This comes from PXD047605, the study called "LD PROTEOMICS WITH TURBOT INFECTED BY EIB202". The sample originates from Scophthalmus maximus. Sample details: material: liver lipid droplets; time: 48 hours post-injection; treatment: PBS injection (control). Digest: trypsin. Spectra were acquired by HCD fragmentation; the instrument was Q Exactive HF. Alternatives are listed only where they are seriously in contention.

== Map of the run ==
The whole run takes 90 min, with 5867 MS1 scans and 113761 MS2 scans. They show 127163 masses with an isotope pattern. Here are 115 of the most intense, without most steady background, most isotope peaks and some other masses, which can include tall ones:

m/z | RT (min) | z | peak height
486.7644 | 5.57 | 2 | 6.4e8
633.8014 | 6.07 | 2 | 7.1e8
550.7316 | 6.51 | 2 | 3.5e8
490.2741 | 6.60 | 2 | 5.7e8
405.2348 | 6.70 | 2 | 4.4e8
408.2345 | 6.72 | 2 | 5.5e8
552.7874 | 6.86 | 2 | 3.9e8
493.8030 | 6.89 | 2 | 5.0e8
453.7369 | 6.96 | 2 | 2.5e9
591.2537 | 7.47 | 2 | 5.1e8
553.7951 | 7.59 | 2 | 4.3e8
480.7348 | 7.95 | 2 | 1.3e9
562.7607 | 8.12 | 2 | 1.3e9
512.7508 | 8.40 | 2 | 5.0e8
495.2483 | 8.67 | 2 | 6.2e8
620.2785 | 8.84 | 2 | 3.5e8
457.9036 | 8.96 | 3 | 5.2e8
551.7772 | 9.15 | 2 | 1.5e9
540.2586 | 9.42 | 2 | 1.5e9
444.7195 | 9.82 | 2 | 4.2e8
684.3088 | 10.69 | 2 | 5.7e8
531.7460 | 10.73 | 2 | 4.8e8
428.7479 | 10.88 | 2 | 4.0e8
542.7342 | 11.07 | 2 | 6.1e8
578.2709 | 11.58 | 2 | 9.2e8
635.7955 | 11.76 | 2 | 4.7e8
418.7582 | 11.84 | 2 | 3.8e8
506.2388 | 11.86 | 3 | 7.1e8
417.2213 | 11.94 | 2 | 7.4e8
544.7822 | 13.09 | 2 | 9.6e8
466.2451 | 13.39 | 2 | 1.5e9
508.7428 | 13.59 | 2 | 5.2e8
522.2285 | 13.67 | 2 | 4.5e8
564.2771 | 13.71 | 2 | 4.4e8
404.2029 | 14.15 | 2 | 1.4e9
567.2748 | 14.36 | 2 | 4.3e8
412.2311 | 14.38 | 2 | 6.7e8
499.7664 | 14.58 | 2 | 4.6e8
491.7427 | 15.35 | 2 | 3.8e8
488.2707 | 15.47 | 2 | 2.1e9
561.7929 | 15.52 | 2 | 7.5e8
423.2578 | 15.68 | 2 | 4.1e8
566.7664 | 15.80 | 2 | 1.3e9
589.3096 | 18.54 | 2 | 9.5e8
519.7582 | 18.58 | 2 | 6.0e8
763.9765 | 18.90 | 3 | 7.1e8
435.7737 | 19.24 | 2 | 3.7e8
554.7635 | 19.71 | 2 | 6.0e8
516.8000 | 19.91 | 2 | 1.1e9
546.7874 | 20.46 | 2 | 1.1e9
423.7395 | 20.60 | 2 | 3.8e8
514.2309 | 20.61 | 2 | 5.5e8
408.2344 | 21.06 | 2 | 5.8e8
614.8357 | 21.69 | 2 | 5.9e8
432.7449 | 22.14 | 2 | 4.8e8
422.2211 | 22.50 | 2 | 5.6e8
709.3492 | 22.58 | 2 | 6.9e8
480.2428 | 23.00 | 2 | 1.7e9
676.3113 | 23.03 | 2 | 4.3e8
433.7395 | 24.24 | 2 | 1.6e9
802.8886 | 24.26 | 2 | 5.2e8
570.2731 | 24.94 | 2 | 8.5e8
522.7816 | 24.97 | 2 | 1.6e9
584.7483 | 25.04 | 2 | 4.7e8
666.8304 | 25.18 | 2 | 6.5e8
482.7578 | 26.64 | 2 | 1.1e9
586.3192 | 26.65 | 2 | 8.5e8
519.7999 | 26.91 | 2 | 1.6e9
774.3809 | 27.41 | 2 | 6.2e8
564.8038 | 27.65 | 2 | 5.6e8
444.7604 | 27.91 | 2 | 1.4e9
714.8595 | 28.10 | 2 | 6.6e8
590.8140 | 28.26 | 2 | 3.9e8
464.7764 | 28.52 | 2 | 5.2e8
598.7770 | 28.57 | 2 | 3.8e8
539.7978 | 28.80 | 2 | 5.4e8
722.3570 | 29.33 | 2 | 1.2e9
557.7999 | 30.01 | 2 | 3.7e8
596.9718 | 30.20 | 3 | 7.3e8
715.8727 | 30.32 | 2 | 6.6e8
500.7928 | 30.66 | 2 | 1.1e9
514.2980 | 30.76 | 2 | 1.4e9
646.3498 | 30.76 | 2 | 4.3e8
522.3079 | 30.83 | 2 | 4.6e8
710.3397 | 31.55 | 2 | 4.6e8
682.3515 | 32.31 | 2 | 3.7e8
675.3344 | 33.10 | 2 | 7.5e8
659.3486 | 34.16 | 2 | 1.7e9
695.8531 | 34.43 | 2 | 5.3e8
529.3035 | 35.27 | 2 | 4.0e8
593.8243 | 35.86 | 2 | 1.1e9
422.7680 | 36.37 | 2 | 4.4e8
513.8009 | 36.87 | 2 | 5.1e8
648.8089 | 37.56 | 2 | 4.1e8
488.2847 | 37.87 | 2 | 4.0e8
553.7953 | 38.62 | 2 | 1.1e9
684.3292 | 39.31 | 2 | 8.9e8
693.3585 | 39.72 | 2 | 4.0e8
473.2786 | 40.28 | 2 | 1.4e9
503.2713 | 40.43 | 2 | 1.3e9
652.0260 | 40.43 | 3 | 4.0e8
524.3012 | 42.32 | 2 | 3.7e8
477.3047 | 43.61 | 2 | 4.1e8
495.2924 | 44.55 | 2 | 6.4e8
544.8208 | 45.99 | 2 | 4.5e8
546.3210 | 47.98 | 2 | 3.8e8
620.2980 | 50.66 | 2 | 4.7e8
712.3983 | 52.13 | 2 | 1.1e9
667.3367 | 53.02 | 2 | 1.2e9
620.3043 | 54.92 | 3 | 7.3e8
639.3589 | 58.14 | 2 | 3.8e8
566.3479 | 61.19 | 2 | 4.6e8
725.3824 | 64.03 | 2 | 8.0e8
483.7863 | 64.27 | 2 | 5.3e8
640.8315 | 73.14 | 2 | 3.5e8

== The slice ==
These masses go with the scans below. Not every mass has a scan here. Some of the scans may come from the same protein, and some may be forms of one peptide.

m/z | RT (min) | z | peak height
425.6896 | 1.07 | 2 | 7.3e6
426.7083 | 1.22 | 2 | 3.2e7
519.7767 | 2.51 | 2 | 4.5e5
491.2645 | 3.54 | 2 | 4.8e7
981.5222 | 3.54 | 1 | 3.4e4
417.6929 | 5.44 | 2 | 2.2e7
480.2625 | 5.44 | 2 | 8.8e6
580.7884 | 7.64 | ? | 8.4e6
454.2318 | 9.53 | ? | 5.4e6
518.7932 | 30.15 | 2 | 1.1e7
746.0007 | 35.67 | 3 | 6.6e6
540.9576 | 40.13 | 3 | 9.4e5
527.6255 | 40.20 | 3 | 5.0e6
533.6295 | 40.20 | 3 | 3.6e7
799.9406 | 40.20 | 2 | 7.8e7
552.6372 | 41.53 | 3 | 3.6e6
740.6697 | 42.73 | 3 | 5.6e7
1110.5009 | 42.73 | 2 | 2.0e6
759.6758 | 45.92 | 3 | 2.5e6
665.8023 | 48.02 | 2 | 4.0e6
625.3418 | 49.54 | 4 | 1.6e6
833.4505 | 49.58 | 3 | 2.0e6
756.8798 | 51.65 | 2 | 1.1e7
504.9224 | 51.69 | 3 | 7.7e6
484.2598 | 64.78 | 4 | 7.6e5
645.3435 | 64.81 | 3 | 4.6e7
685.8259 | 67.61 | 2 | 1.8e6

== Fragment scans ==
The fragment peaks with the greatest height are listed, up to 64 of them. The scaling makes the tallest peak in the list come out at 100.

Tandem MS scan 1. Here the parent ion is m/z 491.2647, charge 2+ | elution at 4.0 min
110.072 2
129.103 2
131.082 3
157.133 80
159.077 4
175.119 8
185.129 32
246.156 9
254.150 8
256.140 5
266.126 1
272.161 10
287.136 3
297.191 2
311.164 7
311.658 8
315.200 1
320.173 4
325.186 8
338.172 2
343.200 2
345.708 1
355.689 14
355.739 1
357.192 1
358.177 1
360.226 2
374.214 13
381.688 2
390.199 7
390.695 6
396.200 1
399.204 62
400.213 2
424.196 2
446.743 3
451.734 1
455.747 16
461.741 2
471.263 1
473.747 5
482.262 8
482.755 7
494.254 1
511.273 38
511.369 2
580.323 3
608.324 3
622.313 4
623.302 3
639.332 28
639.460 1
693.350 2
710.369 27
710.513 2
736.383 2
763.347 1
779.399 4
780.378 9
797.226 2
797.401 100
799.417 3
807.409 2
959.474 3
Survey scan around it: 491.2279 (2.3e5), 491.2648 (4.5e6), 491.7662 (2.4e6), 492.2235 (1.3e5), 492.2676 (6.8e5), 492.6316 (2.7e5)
Identified fragments: 175.119: y1 +R, 246.156: y2 +A, 374.214: y3 +Q, 511.273: y4 +H, 256.140: y4++, 639.332: y5 +Q, 320.173: y5++, 710.369: y6 +A, 355.689: y6++, 797.401: y7 +S, 399.204: y7++, 455.747: y8++ +L, 185.129: b2 +AL, 272.161: b3 +S, 343.200: b4 +A, 807.409: b8, 357.192: y3-NH3, 311.658: y5-NH3++, 693.350: y6-NH3, 779.399: y7-H2O, 780.378: y7-NH3, 390.199: y7-H2O++, 390.695: y7-NH3++, 446.743: y8-H2O++, 254.150: b3-H2O, 325.186: b4-H2O, 157.133: a2, 315.200: a4, 482.262: precursor-H2O++, 482.755: precursor-NH3++, 131.082: internal SA-CO, 159.077: internal SA, 266.126: internal QH, 287.136: internal SAQ, 424.196: internal SAQH, 110.072: imm(H)
Interpretation: ALSAQHQAR - 99%

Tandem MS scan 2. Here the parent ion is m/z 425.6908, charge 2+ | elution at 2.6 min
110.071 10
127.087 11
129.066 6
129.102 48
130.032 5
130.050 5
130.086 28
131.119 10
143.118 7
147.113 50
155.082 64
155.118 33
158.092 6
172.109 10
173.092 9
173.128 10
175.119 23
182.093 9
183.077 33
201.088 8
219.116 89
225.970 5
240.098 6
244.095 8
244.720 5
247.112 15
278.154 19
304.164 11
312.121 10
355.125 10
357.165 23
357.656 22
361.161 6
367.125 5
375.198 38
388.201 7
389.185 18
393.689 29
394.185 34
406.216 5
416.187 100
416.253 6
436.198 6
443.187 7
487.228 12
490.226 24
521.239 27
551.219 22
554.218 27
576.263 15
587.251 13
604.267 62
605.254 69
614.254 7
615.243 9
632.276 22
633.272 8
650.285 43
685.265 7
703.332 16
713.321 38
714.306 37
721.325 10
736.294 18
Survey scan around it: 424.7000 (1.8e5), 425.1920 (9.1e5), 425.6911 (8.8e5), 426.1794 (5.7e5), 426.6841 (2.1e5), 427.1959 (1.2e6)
Identified fragments: 175.119: y1 +R, 304.164: y2 +E, 375.198: y3 +A, 490.226: y4 +D, 604.267: y5 +N, 703.332: y6 +V, 247.112: b2 +M[Oxidation]V, 361.161: b3 +N, 158.092: y1-NH3, 587.251: y5-NH3, 219.116: a2, 393.689: precursor-CH4SO++
Interpretation: M[Oxidation]VNDAER - 98%

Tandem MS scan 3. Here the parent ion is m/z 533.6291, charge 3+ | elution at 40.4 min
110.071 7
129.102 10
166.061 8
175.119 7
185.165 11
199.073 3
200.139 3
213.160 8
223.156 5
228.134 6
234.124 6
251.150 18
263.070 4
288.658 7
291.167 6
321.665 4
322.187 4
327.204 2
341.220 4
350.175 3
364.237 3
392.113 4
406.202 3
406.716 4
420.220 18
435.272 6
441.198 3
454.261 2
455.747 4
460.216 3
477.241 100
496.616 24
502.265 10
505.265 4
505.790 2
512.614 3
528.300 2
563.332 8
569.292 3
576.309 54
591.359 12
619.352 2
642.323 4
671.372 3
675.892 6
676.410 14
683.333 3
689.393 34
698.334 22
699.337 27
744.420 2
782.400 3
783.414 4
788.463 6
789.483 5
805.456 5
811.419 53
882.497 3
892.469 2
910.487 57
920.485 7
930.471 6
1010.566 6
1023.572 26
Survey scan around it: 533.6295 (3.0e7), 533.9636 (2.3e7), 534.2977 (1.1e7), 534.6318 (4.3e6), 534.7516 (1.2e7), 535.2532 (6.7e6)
Identified fragments: 175.119: y1 +R, 420.220: y4 +GST, 477.241: y5 +G, 576.309: y6 +V, 288.658: y6++, 689.393: y7 +L, 788.463: y8 +V, 454.261: b4, 569.292: b5 +D, 698.334: b6 +E, 811.419: b7 +I, 910.487: b8 +V, 455.747: b8++, 1023.572: b9 +L, 460.216: y5-NH3, 892.469: b8-H2O, 882.497: a8, 185.165: internal IV-CO, 213.160: internal IV, 327.204: internal LVGG, 441.198: internal PDID
Interpretation: KPDIDEIVLVGGSTR - 99%
Probably co-isolated: M[Oxidation]DELQLFR/2 at m/z 534.26, with 263.070: b2, 322.187: y2, 392.113: b3, 435.272: y3, 563.332: y4, 676.410: y5, 805.456: y6, 920.485: y7

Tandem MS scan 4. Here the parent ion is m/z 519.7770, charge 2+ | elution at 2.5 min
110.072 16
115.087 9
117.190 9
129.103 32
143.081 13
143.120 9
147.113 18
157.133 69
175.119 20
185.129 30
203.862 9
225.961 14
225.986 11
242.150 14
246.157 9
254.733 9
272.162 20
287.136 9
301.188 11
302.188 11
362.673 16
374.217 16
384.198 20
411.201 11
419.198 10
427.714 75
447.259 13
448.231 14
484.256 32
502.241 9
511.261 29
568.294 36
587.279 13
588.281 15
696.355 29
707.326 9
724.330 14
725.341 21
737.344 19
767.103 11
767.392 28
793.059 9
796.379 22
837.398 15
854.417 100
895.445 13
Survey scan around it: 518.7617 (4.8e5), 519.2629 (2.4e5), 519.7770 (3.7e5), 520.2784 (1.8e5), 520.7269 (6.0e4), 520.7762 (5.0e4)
Compared with scan 1, the neutral mass is about 57.02 Da heavier. Recurring here: scan 1's b2, b3, y1, y2 and y3. Moved by the same mass, divided by the ion's charge: that scan's y4 to 568.294, y5 to 696.355, y6 to 767.392, y6++ to 384.198, y7 to 854.417.
Identified fragments: 175.119: y1 +R, 246.157: y2 +A, 374.217: y3 +Q, 568.294: y4 +H[Carbamidomethyl], 696.355: y5 +Q, 767.392: y6 +A, 384.198: y6++, 854.417: y7 +S, 427.714: y7++, 484.256: y8++ +L, 185.129: b2 +AL, 272.162: b3 +S, 837.398: y7-NH3, 419.198: y7-NH3++, 157.133: a2, 511.261: precursor-NH3++, 287.136: internal SAQ, 110.072: imm(H)
Interpretation: ALSAQH[Carbamidomethyl]QAR - 90%

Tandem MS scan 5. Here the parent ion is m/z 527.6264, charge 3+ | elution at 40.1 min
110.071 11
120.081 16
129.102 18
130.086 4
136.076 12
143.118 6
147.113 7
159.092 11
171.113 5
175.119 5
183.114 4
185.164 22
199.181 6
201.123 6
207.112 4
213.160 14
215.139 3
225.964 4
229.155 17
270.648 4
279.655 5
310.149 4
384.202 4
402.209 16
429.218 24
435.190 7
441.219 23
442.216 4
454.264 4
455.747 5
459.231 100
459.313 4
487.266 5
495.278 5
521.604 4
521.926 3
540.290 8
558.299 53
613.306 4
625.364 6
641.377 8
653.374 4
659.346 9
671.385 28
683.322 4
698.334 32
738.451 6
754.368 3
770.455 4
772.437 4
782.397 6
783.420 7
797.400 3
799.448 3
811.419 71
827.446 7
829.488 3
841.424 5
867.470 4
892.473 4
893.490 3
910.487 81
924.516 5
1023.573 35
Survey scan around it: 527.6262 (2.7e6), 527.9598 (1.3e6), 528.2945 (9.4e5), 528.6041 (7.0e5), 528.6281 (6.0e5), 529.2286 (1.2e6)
Relative to scan 3, the neutral mass is about 18.01 Da lighter. The peaks in common include scan 3's b4, b6, b7, b8, b8++, b9 and y1. Shifted by that mass, divided by the ion's charge: that scan's y4 to 402.209, y5 to 459.231, y6 to 558.299, y6++ to 279.655, y7 to 671.385.
Identified fragments: 175.119: y1 +R, 402.209: y4 +GST[Dehydrated], 459.231: y5 +G, 558.299: y6 +V, 279.655: y6++, 671.385: y7 +L, 770.455: y8 +V, 454.264: b4, 698.334: b6 +DE, 811.419: b7 +I, 910.487: b8 +V, 455.747: b8++, 1023.573: b9 +L, 384.202: y4-H2O, 441.219: y5-H2O, 540.290: y6-H2O, 270.648: y6-H2O++, 653.374: y7-H2O, 892.473: b8-H2O, 783.420: a7, 185.164: internal IV-CO, 213.160: internal IV, 683.322: internal PDIDEI
Interpretation: KPDIDEIVLVGGST[Dehydrated]R - 55%; or KPDIDEIVLVGGS[Dehydrated]TR - 35%
These differ only in where the modification sits.

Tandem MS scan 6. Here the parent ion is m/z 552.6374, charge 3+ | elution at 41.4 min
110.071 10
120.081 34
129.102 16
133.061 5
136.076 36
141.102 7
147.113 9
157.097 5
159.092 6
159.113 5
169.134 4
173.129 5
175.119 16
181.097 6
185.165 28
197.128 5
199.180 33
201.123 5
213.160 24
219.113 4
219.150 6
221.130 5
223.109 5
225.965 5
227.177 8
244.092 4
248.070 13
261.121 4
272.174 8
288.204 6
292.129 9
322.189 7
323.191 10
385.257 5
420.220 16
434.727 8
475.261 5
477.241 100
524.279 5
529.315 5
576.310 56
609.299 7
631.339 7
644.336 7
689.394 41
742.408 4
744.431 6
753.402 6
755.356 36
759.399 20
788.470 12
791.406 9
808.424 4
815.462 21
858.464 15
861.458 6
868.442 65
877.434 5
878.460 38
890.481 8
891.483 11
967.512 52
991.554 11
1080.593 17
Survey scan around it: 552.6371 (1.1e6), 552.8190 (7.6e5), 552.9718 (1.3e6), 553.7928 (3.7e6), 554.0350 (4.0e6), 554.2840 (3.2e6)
Identified fragments: 175.119: y1 +R, 420.220: y4 +GST, 477.241: y5 +G, 576.310: y6 +V, 689.394: y7 +L, 755.356: b6, 868.442: b7 +I, 434.727: b7++, 967.512: b8 +V, 1080.593: b9 +L, 129.102: internal VG-CO, 157.097: internal VG, 185.165: internal IV-CO, 213.160: internal IV
Interpretation: KPDIDE[Carbamidomethyl]IVLVGGSTR - 20%; or KPD[Carbamidomethyl]IDEIVLVGGSTR - 20%; or KPDID[Carbamidomethyl]EIVLVGGSTR - 20%; or something unlisted - 40%
These differ only in where the modification sits.

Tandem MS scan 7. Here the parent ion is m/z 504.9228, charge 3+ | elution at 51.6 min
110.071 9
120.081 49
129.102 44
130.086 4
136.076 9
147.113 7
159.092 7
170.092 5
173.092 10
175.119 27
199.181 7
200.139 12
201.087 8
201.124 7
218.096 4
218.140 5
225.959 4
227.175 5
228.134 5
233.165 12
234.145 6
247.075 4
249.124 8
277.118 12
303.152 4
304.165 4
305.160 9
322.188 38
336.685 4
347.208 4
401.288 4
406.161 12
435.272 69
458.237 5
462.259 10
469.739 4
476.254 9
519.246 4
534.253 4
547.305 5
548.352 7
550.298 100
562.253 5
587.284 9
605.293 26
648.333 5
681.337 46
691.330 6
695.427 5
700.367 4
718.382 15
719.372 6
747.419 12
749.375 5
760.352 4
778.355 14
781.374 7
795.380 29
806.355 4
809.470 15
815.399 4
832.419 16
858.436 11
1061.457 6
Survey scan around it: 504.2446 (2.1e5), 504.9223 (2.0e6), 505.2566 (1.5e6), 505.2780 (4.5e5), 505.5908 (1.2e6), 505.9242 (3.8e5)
Identified fragments: 175.119: y1 +R, 322.188: y2 +F, 435.272: y3 +L, 218.140: y3++, 550.298: y4 +D, 681.337: y5 +M, 795.380: y6 +N, 200.139: b2 +AK, 347.208: b3 +F, 476.254: b4 +E, 605.293: b5 +E, 303.152: b5++, 718.382: b6 +L, 832.419: b7 +N, 305.160: y2-NH3, 778.355: y6-NH3, 458.237: b4-H2O, 587.284: b5-H2O, 700.367: b6-H2O, 815.399: b7-NH3, 1061.457: b9-NH3, 228.134: internal LN, 247.075: internal MD, 249.124: internal FE-CO, 277.118: internal FE, 406.161: internal FEE, 519.246: internal FEEL, 534.253: internal KFEE, 120.081: imm(F)
Interpretation: AKFEELNMDLFR - 98%
Probably co-isolated: AENFFILR/2 at m/z 505.28, with 201.087: b2, 401.288: y3, 548.352: y4, 695.427: y5, 809.470: y6

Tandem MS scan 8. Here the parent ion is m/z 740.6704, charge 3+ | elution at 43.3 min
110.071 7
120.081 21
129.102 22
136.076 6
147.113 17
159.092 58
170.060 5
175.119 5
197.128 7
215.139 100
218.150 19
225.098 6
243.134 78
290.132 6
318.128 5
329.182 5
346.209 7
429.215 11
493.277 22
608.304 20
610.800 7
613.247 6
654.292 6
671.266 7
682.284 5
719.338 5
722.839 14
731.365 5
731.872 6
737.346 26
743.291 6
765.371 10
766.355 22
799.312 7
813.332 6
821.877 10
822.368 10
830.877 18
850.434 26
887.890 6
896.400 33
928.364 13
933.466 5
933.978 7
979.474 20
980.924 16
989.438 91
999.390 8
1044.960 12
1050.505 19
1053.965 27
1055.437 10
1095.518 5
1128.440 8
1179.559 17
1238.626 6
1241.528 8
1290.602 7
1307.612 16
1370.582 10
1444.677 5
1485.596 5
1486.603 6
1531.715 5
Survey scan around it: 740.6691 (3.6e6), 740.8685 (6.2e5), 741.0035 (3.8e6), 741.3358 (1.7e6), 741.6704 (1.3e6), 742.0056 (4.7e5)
Identified fragments: 147.113: y1 +K, 218.150: y2 +A, 346.209: y3 +Q, 493.277: y4 +F, 608.304: y5 +D, 737.346: y6 +E, 850.434: y7 +L, 979.474: y8 +E, 1050.505: y9 +A, 1179.559: y10 +E, 1307.612: y11 +Q, 1444.677: y12 +H, 722.839: y12++, 1531.715: y13 +S, 766.355: y13++, 830.877: y14++ +E, 896.400: y15++ +M, 989.438: y16++ +W, 1053.965: y17++ +E, 243.134: b2 +IE, 429.215: b3 +W, 1241.528: b10, 1370.582: b11 +E, 129.102: y1-H2O, 329.182: y3-NH3, 719.338: y6-H2O, 821.877: y14-H2O++, 822.368: y14-NH3++, 887.890: y15-NH3++, 980.924: y16-NH3++, 1044.960: y17-H2O++, 215.139: a2, 225.098: internal SH, 290.132: internal WM-CO, 318.128: internal WM, 110.071: imm(H), 120.081: imm(F), 159.092: imm(W)
Interpretation: IEWMESHQEAELEDFQAK - 99%

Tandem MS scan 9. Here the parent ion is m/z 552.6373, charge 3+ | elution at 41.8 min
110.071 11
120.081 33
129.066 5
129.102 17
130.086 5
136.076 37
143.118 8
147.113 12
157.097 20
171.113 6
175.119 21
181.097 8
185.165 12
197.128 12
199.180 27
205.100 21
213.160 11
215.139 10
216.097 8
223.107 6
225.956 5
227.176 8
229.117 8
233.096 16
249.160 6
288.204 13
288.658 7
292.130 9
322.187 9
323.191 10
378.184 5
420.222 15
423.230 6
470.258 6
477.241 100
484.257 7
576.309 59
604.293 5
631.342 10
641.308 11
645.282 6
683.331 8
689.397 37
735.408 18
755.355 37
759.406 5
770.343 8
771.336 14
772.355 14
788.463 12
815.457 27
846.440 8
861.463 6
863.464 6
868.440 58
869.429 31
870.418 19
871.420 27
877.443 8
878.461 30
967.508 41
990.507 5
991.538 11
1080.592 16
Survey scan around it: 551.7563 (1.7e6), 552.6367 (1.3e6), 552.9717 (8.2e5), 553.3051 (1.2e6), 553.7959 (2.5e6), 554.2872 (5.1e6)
Identified fragments: 175.119: y1 +R, 420.222: y4 +GST, 477.241: y5 +G, 576.309: y6 +V, 288.658: y6++, 689.397: y7 +L, 788.463: y8 +V, 755.355: b6, 378.184: b6++, 868.440: b7 +I, 967.508: b8 +V, 484.257: b8++, 1080.592: b9 +L
Interpretation: KPDIDE[Carbamidomethyl]IVLVGGSTR - 30%; or KPD[Carbamidomethyl]IDEIVLVGGSTR - 20%; or KPDID[Carbamidomethyl]EIVLVGGSTR - 20%; or something unlisted - 30%
These differ only in where the modification sits.

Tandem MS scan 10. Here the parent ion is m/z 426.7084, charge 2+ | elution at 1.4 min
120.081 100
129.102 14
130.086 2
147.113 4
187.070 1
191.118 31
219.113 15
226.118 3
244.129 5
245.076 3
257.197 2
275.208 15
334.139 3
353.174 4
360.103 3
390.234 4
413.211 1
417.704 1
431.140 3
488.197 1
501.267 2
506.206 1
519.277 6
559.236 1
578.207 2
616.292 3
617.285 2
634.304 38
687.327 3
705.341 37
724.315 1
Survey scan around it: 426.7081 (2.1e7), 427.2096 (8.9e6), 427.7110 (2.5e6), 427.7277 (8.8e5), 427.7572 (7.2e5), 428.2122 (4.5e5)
Identified fragments: 147.113: y1 +K, 275.208: y2 +K, 390.234: y3 +D, 519.277: y4 +E, 634.304: y5 +D, 705.341: y6 +A, 353.174: y6++, 219.113: b2 +FA, 334.139: b3 +D, 578.207: b5 +ED, 129.102: y1-H2O, 130.086: y1-NH3, 257.197: y2-H2O, 501.267: y4-H2O, 616.292: y5-H2O, 687.327: y6-H2O, 191.118: a2, 417.704: precursor-H2O++, 187.070: internal AD, 244.129: internal DK, 245.076: internal DE, 360.103: internal DED, 431.140: internal ADED, 488.197: internal DEDK, 120.081: imm(F)
Interpretation: FADEDKK - 99%

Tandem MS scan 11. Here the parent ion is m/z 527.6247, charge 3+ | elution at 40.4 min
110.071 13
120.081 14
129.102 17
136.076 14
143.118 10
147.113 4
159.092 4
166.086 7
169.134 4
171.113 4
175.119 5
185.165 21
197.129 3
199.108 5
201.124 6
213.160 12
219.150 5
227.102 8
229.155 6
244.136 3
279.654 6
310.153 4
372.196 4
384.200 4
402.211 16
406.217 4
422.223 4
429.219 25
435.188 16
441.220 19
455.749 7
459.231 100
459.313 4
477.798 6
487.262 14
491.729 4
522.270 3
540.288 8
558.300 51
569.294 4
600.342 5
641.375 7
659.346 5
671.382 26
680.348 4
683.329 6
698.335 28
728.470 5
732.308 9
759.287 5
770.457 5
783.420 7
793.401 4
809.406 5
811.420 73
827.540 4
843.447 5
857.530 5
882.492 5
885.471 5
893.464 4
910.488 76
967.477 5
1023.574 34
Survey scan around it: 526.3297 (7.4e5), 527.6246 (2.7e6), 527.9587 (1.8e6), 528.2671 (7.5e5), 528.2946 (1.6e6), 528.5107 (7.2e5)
Compared with scan 3, this peptide measures about 18.01 Da lighter. Shared peaks include that scan's b5, b6, b7, b8, b8++, b9 and y1. Moved by the same mass, divided by the ion's charge: that scan's y4 to 402.211, y5 to 459.231, y6 to 558.300, y6++ to 279.654, y7 to 671.382.
Identified fragments: 175.119: y1 +R, 402.211: y4 +GST[Dehydrated], 459.231: y5 +G, 558.300: y6 +V, 279.654: y6++, 671.382: y7 +L, 770.457: y8 +V, 569.294: b5, 698.335: b6 +E, 811.420: b7 +I, 406.217: b7++, 910.488: b8 +V, 455.749: b8++, 1023.574: b9 +L, 384.200: y4-H2O, 441.220: y5-H2O, 540.288: y6-H2O, 893.464: b8-NH3, 783.420: a7, 882.492: a8, 185.165: internal IV-CO, 213.160: internal IV, 683.329: internal PDIDEI
Interpretation: KPDIDEIVLVGGST[Dehydrated]R - 55%; or KPDIDEIVLVGGS[Dehydrated]TR - 35%
These differ only in where the modification sits.

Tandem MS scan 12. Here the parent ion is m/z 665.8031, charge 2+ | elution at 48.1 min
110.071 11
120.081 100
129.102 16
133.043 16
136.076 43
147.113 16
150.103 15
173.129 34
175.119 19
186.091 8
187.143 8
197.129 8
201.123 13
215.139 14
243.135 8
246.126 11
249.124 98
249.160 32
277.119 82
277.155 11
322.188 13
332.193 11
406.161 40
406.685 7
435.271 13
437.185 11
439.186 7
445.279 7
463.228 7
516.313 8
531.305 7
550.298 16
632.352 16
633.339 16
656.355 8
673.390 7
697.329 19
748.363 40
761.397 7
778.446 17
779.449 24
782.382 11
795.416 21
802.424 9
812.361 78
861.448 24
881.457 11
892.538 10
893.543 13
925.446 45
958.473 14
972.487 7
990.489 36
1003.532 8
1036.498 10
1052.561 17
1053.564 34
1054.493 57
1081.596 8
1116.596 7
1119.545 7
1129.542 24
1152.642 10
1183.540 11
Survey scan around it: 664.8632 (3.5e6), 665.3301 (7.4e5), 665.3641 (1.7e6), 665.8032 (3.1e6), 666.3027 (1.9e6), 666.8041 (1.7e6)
Relative to scan 7, this peptide measures about 182.15 Da lighter. Recurring here: scan 7's y1, y2, y3 and y4.
Identified fragments: 175.119: y1 +R, 322.188: y2 +F, 435.271: y3 +L, 550.298: y4 +D, 697.329: y5 +M[Oxidation], 812.361: y6 +N[Deamidated], 406.685: y6++, 925.446: y7 +L, 463.228: y7++, 1054.493: y8 +E, 1183.540: y9 +E, 277.119: b2 +FE, 406.161: b3 +E, 633.339: y5-CH4SO, 748.363: y6-CH4SO, 861.448: y7-CH4SO, 990.489: y8-CH4SO, 249.124: a2, 215.139: internal EL-CO, 243.135: internal EL, 120.081: imm(F)
Interpretation: FEELN[Deamidated]M[Oxidation]DLFR - 99%

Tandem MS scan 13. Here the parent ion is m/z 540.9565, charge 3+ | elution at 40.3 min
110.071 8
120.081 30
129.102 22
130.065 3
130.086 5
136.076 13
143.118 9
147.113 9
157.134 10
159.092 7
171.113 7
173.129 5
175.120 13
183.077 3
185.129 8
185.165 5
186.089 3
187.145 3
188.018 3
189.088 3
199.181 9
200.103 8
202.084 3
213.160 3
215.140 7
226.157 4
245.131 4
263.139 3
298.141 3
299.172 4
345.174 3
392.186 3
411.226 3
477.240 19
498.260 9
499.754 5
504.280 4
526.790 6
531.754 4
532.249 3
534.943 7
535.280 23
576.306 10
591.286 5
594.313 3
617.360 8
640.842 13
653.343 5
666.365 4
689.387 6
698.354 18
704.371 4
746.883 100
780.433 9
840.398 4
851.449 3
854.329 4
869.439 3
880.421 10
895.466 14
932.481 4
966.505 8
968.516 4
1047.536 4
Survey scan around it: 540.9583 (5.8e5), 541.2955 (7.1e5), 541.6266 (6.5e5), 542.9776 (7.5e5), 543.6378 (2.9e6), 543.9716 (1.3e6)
Against scan 3, this peptide measures about 21.98 Da heavier. The peaks in common include scan 3's y1, y5, y6 and y7. Shifted by that mass: that scan's b8 to 932.481.
Identified fragments: 175.120: y1 +R, 477.240: y5, 576.306: y6 +V, 689.387: y7 +L, 526.790: y10++ +E[Cation:Na]IV, 640.842: y12++ +ID, 698.354: y13++ +D, 746.883: y14++ +P, 498.260: y14+++, 226.157: b2 +KP, 932.481: b8, 534.943: precursor-H2O+++, 535.280: precursor-NH3+++, 185.165: internal IV-CO, 189.088: internal ST, 202.084: internal GGS, 213.160: internal IV
Interpretation: KPDIDEIVLVGGSTR + a sodium ion in place of a proton (+21.982 Da) (site open) - 90%

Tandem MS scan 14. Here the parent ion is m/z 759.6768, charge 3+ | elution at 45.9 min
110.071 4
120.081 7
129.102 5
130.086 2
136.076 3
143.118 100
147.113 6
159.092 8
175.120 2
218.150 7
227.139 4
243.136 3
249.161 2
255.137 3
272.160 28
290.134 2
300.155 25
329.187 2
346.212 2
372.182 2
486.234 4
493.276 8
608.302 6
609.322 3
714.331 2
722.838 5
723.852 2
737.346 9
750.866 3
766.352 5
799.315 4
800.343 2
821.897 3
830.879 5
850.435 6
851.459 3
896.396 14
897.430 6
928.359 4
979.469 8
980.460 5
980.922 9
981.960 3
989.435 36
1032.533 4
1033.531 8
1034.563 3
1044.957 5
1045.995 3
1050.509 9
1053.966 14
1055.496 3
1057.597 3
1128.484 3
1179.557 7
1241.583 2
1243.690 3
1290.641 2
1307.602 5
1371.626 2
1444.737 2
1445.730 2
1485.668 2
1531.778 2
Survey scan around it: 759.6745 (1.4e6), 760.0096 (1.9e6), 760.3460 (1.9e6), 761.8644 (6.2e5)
Against scan 8, the neutral mass is about 57.02 Da heavier. Shared peaks include that scan's y10, y11, y12++, y13++, y14++, y15++, y16++ and y17++. Moved by the same mass: scan 8's b2 to 300.155, b3 to 486.234.
Identified fragments: 147.113: y1 +K, 218.150: y2 +A, 346.212: y3 +Q, 493.276: y4 +F, 608.302: y5 +D, 737.346: y6 +E, 850.435: y7 +L, 979.469: y8 +E, 1050.509: y9 +A, 1179.557: y10 +E, 1307.602: y11 +Q, 722.838: y12++ +H, 766.352: y13++ +S, 830.879: y14++ +E, 896.396: y15++ +M, 989.435: y16++ +W, 1053.966: y17++ +E, 300.155: b2 +[Carbamidomethyl]-IE, 486.234: b3 +W, 129.102: y1-H2O, 130.086: y1-NH3, 714.331: y12-NH3++, 980.922: y16-NH3++, 1044.957: y17-H2O++, 143.118: a1, 272.160: a2, 243.136: internal EL, 110.071: imm(H), 120.081: imm(F), 159.092: imm(W)
Interpretation: [Carbamidomethyl]-IEWMESHQEAELEDFQAK - 80%; or something unlisted - 20%

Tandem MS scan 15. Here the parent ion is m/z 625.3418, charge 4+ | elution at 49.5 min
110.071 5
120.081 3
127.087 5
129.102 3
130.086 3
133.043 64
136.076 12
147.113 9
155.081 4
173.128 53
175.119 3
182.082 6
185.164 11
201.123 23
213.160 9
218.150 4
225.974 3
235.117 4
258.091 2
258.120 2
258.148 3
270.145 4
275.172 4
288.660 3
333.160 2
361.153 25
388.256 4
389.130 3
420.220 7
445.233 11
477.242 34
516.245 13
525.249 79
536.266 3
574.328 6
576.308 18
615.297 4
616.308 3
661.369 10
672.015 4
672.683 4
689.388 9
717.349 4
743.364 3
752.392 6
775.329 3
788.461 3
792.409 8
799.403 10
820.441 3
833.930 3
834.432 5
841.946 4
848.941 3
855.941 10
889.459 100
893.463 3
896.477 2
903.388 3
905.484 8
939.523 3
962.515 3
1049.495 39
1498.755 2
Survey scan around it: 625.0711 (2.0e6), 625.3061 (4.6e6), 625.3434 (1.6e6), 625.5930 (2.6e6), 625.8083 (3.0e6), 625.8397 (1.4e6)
Relative to scan 3, this peptide measures about 899.47 Da heavier. The peaks in common include scan 3's y1, y4, y5, y6, y6++, y7 and y8. Shifted by that mass, divided by the ion's charge: scan 3's b8++ to 905.484 (b16++ here).
Identified fragments: 175.119: y1 +R, 420.220: y4 +GST, 477.242: y5 +G, 576.308: y6 +V, 288.660: y6++, 689.388: y7 +L, 788.461: y8 +V, 213.160: b2 +VL, 799.403: b14++, 855.941: b15++ +I, 905.484: b16++ +V, 896.477: b16-H2O++, 185.164: a2
Interpretation: VLEDSDLKKPDIDEIVLVGGSTR - 90%

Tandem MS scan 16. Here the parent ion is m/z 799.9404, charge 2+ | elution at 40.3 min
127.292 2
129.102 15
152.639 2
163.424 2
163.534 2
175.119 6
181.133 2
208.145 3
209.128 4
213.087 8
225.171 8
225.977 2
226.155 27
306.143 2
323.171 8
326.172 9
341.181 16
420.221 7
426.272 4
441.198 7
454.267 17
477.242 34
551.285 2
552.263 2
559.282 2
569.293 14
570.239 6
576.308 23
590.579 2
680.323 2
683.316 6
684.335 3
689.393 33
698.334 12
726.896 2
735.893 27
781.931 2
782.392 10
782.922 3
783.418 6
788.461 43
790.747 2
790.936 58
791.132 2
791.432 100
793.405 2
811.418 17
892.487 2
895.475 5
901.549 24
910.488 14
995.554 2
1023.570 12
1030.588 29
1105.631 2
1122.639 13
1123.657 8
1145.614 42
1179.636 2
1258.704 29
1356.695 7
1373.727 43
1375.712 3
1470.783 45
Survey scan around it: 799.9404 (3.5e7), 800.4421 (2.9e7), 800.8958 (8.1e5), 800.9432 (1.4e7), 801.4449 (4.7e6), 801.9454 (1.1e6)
Same neutral mass as scan 3, at another charge and at about the same time. The peaks in common include scan 3's b8, b9, y1, y4, y5, y6, y7 and y8.
Identified fragments: 175.119: y1 +R, 420.221: y4 +GST, 477.242: y5 +G, 576.308: y6 +V, 689.393: y7 +L, 788.461: y8 +V, 901.549: y9 +I, 1030.588: y10 +E, 1145.614: y11 +D, 1258.704: y12 +I, 1373.727: y13 +D, 1470.783: y14 +P, 735.893: y14++, 226.155: b2 +KP, 341.181: b3 +D, 454.267: b4 +I, 569.293: b5 +D, 698.334: b6 +E, 811.418: b7 +I, 910.488: b8 +V, 1023.570: b9 +L, 1122.639: b10 +V, 559.282: y6-NH3, 1356.695: y13-NH3, 208.145: b2-H2O, 209.128: b2-NH3, 323.171: b3-H2O, 551.285: b5-H2O, 552.263: b5-NH3, 680.323: b6-H2O, 793.405: b7-H2O, 426.272: a4, 790.936: precursor-H2O++, 791.432: precursor-NH3++, 213.087: internal PD, 326.172: internal PDI, 441.198: internal PDID, 570.239: internal PDIDE
Interpretation: KPDIDEIVLVGGSTR - 99%

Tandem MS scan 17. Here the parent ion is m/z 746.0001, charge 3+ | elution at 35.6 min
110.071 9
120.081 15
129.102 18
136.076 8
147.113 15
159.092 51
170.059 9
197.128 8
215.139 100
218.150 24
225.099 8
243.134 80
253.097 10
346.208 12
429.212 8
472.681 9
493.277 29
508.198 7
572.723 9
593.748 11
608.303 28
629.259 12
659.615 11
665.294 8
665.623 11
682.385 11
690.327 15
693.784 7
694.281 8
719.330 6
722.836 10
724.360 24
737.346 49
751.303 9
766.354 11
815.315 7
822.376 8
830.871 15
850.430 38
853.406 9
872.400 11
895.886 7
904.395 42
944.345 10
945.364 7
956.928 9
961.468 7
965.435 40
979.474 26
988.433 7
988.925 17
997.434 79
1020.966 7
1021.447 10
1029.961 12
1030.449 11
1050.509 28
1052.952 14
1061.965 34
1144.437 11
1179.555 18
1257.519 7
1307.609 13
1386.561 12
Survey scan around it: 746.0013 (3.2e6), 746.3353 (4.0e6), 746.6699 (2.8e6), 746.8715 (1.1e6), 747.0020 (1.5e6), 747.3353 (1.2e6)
Against scan 8, this peptide measures about 15.99 Da heavier. Shared peaks include scan 8's y7, y8, y9, y10, y11, y12++, y13++ and y14++. Shifted by that mass, divided by the ion's charge: scan 8's b10 to 1257.519, b11 to 1386.561, y15++ to 904.395, y16++ to 997.434.
Identified fragments: 147.113: y1 +K, 218.150: y2 +A, 346.208: y3 +Q, 493.277: y4 +F, 608.303: y5 +D, 737.346: y6 +E, 850.430: y7 +L, 979.474: y8 +E, 1050.509: y9 +A, 1179.555: y10 +E, 1307.609: y11 +Q, 722.836: y12++ +H, 766.354: y13++ +S, 830.871: y14++ +E, 904.395: y15++ +M[Oxidation], 997.434: y16++ +W, 665.294: y16+++, 243.134: b2 +IE, 429.212: b3 +W, 593.748: b9++, 1257.519: b10 +A, 629.259: b10++, 1386.561: b11 +E, 693.784: b11++, 129.102: y1-H2O, 719.330: y6-H2O, 961.468: y8-H2O, 872.400: y15-CH4SO++, 895.886: y15-NH3++, 965.435: y16-CH4SO++, 988.433: y16-H2O++, 988.925: y16-NH3++, 1052.952: y17-H2O++, 215.139: a2, 225.099: internal SH, 110.071: imm(H), 120.081: imm(F), 159.092: imm(W), 665.623: y16+++ isotope, 694.281: b11++ isotope
Interpretation: IEWM[Oxidation]ESHQEAELEDFQAK - 99%

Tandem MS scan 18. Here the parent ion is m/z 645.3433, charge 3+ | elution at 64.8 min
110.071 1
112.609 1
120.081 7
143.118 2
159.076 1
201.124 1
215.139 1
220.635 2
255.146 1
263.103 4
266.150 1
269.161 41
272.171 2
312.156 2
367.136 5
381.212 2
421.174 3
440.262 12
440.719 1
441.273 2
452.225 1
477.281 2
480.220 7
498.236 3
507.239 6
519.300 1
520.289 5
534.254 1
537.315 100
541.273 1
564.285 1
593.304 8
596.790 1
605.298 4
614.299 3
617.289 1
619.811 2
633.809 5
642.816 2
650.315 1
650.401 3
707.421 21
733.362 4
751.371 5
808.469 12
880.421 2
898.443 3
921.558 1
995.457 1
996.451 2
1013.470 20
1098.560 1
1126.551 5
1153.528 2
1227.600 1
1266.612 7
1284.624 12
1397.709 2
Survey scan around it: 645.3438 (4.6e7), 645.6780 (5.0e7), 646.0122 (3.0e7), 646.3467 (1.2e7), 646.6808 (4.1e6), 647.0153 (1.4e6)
Identified fragments: 272.171: y2 +PR, 440.262: y4 +PA, 220.635: y4++, 537.315: y5 +P, 269.161: y5++, 650.401: y6 +I, 707.421: y7 +G, 808.469: y8 +T, 921.558: y9 +L, 367.136: b3 +DNH, 480.220: b4 +L, 593.304: b5 +L, 751.371: b7 +GT, 898.443: b8 +F, 1013.470: b9 +D, 507.239: b9++, 1126.551: b10 +L, 1227.600: b11 +T, 614.299: b11++, 1284.624: b12 +G, 642.816: b12++, 1397.709: b13 +I, 255.146: y2-NH3, 520.289: y5-NH3, 733.362: b7-H2O, 440.719: b8-H2O++, 995.457: b9-H2O, 996.451: b9-NH3, 498.236: b9-H2O++, 605.298: b11-H2O++, 1266.612: b12-H2O, 633.809: b12-H2O++, 452.225: a4, 1098.560: a10, 159.076: internal GT, 215.139: internal LT, 263.103: internal FD, 266.150: internal PPA, 421.174: internal GTFD, 110.071: imm(H), 120.081: imm(F)
Interpretation: DNHLLGTFDLTGIPPAPR - 99%

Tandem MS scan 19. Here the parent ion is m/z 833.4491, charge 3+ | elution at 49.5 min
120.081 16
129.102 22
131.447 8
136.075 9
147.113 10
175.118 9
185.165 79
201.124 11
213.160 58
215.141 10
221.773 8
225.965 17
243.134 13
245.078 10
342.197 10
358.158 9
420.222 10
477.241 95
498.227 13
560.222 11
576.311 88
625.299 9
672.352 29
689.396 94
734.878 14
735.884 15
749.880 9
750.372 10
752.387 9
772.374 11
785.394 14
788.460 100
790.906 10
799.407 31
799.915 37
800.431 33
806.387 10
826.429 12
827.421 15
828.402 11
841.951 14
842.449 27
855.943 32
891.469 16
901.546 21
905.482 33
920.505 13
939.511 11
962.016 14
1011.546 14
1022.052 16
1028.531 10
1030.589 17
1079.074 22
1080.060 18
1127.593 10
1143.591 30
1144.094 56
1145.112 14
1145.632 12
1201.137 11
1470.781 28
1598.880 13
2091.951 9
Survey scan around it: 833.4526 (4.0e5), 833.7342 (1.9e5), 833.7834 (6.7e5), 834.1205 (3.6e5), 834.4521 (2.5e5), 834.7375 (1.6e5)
The same neutral mass as scan 15, in a different charge state and at about the same time. Recurring here: scan 15's b15++, b16++, y1, y4, y5, y6, y7 and y8.
Identified fragments: 175.118: y1 +R, 420.222: y4 +GST, 477.241: y5 +G, 576.311: y6 +V, 689.396: y7 +L, 788.460: y8 +V, 901.546: y9 +I, 1030.589: y10 +E, 1145.632: y11 +D, 1470.781: y14 +PDI, 735.884: y14++, 1598.880: y15 +K, 1079.074: y20++, 1143.591: y21++ +E, 800.431: y22+++ +L, 213.160: b2 +VL, 342.197: b3 +E, 772.374: b7, 734.878: b13++, 799.407: b14++ +E, 855.943: b15++ +I, 905.482: b16++ +V, 962.016: b17++ +L, 1011.546: b18++ +V, 1127.593: y11-H2O, 185.165: a2, 215.141: internal LE-CO, 243.134: internal LE, 245.078: internal ED, 358.158: internal LED, 799.915: b14++ isotope, 1144.094: y21++ isotope
Interpretation: VLEDSDLKKPDIDEIVLVGGSTR - 99%

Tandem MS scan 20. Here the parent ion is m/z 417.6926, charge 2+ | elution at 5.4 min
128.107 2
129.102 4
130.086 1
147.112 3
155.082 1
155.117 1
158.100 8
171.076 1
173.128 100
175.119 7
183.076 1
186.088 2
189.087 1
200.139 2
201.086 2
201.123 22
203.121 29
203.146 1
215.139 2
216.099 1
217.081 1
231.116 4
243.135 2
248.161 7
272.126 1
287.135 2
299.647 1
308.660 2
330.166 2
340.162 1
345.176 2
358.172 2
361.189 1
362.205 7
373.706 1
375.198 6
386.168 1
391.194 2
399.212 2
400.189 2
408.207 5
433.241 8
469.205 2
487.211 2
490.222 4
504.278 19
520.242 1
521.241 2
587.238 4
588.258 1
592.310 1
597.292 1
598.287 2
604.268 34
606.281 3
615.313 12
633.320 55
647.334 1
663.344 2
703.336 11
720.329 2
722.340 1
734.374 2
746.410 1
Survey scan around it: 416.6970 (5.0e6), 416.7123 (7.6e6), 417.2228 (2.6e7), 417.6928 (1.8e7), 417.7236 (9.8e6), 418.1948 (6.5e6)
Against scan 2, this peptide measures about 16.00 Da lighter. The peaks in common include scan 2's y1, y3, y4, y5 and y6. Moved by the same mass: that scan's b2 to 231.116.
Identified fragments: 175.119: y1 +R, 375.198: y3 +AE, 490.222: y4 +D, 604.268: y5 +N, 703.336: y6 +V, 231.116: b2 +MV, 287.135: y2-NH3, 358.172: y3-NH3, 587.238: y5-NH3, 203.121: a2
Interpretation: MVNDAER - 99%

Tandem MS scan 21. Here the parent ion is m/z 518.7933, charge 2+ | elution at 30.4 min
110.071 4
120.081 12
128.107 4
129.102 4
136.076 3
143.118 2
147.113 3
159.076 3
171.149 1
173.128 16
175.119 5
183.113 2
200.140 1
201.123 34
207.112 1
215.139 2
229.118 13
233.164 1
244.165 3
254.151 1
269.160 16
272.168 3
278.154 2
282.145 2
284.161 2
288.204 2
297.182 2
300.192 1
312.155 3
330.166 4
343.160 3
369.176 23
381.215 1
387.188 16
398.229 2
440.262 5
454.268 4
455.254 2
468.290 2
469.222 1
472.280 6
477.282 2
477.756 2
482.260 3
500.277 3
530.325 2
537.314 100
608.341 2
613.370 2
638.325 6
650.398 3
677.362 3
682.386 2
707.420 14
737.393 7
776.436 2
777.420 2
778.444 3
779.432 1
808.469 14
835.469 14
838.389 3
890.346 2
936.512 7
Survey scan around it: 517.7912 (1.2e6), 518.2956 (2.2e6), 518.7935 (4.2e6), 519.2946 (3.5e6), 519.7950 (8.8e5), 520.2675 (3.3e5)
Against scan 18, this peptide measures about 897.44 Da lighter. Recurring here: scan 18's y4, y5, y5++, y6, y7 and y8. Shifted by that mass: scan 18's b10 to 229.118 (b2 here), b11 to 330.166 (b3 here), b12 to 387.188 (b4 here), b13 to 500.277 (b5 here).
Identified fragments: 175.119: y1 +R, 440.262: y4 +PAP, 537.314: y5 +P, 269.160: y5++, 650.398: y6 +I, 707.420: y7 +G, 808.469: y8 +T, 229.118: b2 +DL, 330.166: b3 +T, 387.188: b4 +G, 500.277: b5 +I, 312.155: b3-H2O, 369.176: b4-H2O, 482.260: b5-H2O, 201.123: a2, 472.280: a5, 159.076: internal TG, 215.139: internal LT
Interpretation: DLTGIPPAPR - 99%

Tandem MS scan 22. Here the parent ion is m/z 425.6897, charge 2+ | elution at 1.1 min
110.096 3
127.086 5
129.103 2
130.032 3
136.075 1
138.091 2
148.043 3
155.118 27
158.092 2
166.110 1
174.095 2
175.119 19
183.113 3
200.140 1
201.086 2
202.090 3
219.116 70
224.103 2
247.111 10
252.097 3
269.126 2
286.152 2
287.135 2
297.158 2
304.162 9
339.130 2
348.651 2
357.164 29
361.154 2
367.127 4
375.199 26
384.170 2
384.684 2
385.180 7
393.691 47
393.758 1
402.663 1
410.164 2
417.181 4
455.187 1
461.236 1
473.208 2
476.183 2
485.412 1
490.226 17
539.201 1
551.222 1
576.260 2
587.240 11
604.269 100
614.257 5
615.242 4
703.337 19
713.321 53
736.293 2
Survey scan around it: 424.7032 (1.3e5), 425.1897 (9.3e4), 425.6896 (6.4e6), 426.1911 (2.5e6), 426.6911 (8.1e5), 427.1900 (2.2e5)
The same precursor as scan 2. Recurring here: that scan's b2, b3, y1, y2, y3, y4, y5 and y6.
Identified fragments: 175.119: y1 +R, 304.162: y2 +E, 375.199: y3 +A, 490.226: y4 +D, 604.269: y5 +N, 703.337: y6 +V, 247.111: b2 +M[Oxidation]V, 361.154: b3 +N, 476.183: b4 +D, 158.092: y1-NH3, 286.152: y2-H2O, 287.135: y2-NH3, 587.240: y5-NH3, 183.113: b2-CH4SO, 297.158: b3-CH4SO, 219.116: a2, 393.691: precursor-CH4SO++, 417.181: precursor-NH3++, 201.086: internal AE
Interpretation: M[Oxidation]VNDAER - 99%

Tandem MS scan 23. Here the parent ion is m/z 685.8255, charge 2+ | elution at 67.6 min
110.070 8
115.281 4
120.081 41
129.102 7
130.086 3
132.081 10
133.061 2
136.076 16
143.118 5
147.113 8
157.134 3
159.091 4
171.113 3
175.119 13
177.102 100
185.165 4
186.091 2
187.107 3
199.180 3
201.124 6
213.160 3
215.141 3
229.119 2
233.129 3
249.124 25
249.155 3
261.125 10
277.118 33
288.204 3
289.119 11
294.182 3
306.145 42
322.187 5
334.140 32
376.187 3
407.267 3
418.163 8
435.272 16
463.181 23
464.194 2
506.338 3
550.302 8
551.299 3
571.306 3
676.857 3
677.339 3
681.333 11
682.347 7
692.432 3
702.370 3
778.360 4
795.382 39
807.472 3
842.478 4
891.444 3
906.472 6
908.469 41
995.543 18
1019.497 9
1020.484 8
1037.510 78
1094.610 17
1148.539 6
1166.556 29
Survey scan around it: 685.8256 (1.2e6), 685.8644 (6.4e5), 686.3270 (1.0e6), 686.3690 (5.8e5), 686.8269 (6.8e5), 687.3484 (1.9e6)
Compared with scan 7, this peptide measures about 142.11 Da lighter. The peaks in common include that scan's y1, y2, y3, y4, y5 and y6. Shifted by that mass: that scan's b4 to 334.140 (b2 here), b5 to 463.181 (b3 here).
Identified fragments: 175.119: y1 +R, 322.187: y2 +F, 435.272: y3 +L, 550.302: y4 +D, 681.333: y5 +M, 795.382: y6 +N, 908.469: y7 +L, 1037.510: y8 +E, 1166.556: y9 +E, 334.140: b2 +[Carbamidomethyl]-FE, 463.181: b3 +E, 778.360: y6-NH3, 891.444: y7-NH3, 1019.497: y8-H2O, 1020.484: y8-NH3, 1148.539: y9-H2O, 177.102: a1, 306.145: a2, 201.124: internal DL-CO, 229.119: internal DL, 376.187: internal DLF, 120.081: imm(F)
Interpretation: [Carbamidomethyl]-FEELNMDLFR - 85%; or something unlisted - 15%

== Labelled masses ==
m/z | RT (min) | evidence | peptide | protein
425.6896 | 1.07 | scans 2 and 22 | M[Oxidation]VNDAER | 78 kDa glucose-regulated protein (A0A6A4SK68)
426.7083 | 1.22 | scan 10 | FADEDKK | 78 kDa glucose-regulated protein (A0A6A4SK68)
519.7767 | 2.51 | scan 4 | ALSAQH[Carbamidomethyl]QAR | 78 kDa glucose-regulated protein (A0A6A4SK68)
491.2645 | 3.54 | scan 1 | ALSAQHQAR | 78 kDa glucose-regulated protein (A0A6A4SK68)
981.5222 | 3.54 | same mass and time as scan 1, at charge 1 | ALSAQHQAR | 78 kDa glucose-regulated protein (A0A6A4SK68)
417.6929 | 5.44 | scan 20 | MVNDAER | 78 kDa glucose-regulated protein (A0A6A4SK68)
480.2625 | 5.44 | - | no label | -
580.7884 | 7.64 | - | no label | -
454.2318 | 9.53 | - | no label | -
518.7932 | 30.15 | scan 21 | DLTGIPPAPR | 78 kDa glucose-regulated protein (A0A6A4SK68)
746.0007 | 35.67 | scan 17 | IEWM[Oxidation]ESHQEAELEDFQAK | 78 kDa glucose-regulated protein (A0A6A4SK68)
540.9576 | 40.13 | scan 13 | KPDIDEIVLVGGSTR with a sodium ion in place of a proton (+21.982 Da); the site is not settled | 78 kDa glucose-regulated protein (A0A6A4SK68)
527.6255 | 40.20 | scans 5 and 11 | KPDIDEIVLVGGST[Dehydrated]R (site uncertain) | 78 kDa glucose-regulated protein (A0A6A4SK68)
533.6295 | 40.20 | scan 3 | KPDIDEIVLVGGSTR | 78 kDa glucose-regulated protein (A0A6A4SK68)
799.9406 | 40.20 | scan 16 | KPDIDEIVLVGGSTR | 78 kDa glucose-regulated protein (A0A6A4SK68)
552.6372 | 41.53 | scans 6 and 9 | KPDIDE[Carbamidomethyl]IVLVGGSTR (only a guess) | 78 kDa glucose-regulated protein (A0A6A4SK68), if the peptide is right
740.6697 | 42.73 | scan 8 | IEWMESHQEAELEDFQAK | 78 kDa glucose-regulated protein (A0A6A4SK68)
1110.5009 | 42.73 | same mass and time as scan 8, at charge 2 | IEWMESHQEAELEDFQAK | 78 kDa glucose-regulated protein (A0A6A4SK68)
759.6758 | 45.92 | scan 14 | [Carbamidomethyl]-IEWMESHQEAELEDFQAK (uncertain) | 78 kDa glucose-regulated protein (A0A6A4SK68), if the peptide is right
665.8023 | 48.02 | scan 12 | FEELN[Deamidated]M[Oxidation]DLFR | 78 kDa glucose-regulated protein (A0A6A4SK68)
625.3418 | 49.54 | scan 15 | VLEDSDLKKPDIDEIVLVGGSTR | 78 kDa glucose-regulated protein (A0A6A4SK68)
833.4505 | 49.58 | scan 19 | VLEDSDLKKPDIDEIVLVGGSTR | 78 kDa glucose-regulated protein (A0A6A4SK68)
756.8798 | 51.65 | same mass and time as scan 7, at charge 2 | AKFEELNMDLFR | 78 kDa glucose-regulated protein (A0A6A4SK68)
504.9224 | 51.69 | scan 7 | AKFEELNMDLFR | 78 kDa glucose-regulated protein (A0A6A4SK68)
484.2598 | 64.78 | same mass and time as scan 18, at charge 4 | DNHLLGTFDLTGIPPAPR | 78 kDa glucose-regulated protein (A0A6A4SK68)
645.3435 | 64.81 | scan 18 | DNHLLGTFDLTGIPPAPR | 78 kDa glucose-regulated protein (A0A6A4SK68)
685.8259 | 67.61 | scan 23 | [Carbamidomethyl]-FEELNMDLFR | 78 kDa glucose-regulated protein (A0A6A4SK68)

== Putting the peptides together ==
- Scans 1, 2, 3, 4, 5, 7, 8, 10, 11, 12, 13, 15, 16, 17, 18, 19, 20, 21, 22 and 23: 10 peptides of 78 kDa glucose-regulated protein (F2P81_016076, A0A6A4SK68). These scans cover residues 346-354, 373-384, 393-415, 523-540, 589-602 and 650-667 of its 704 residues. Scans 6, 9 and 14 may belong here too.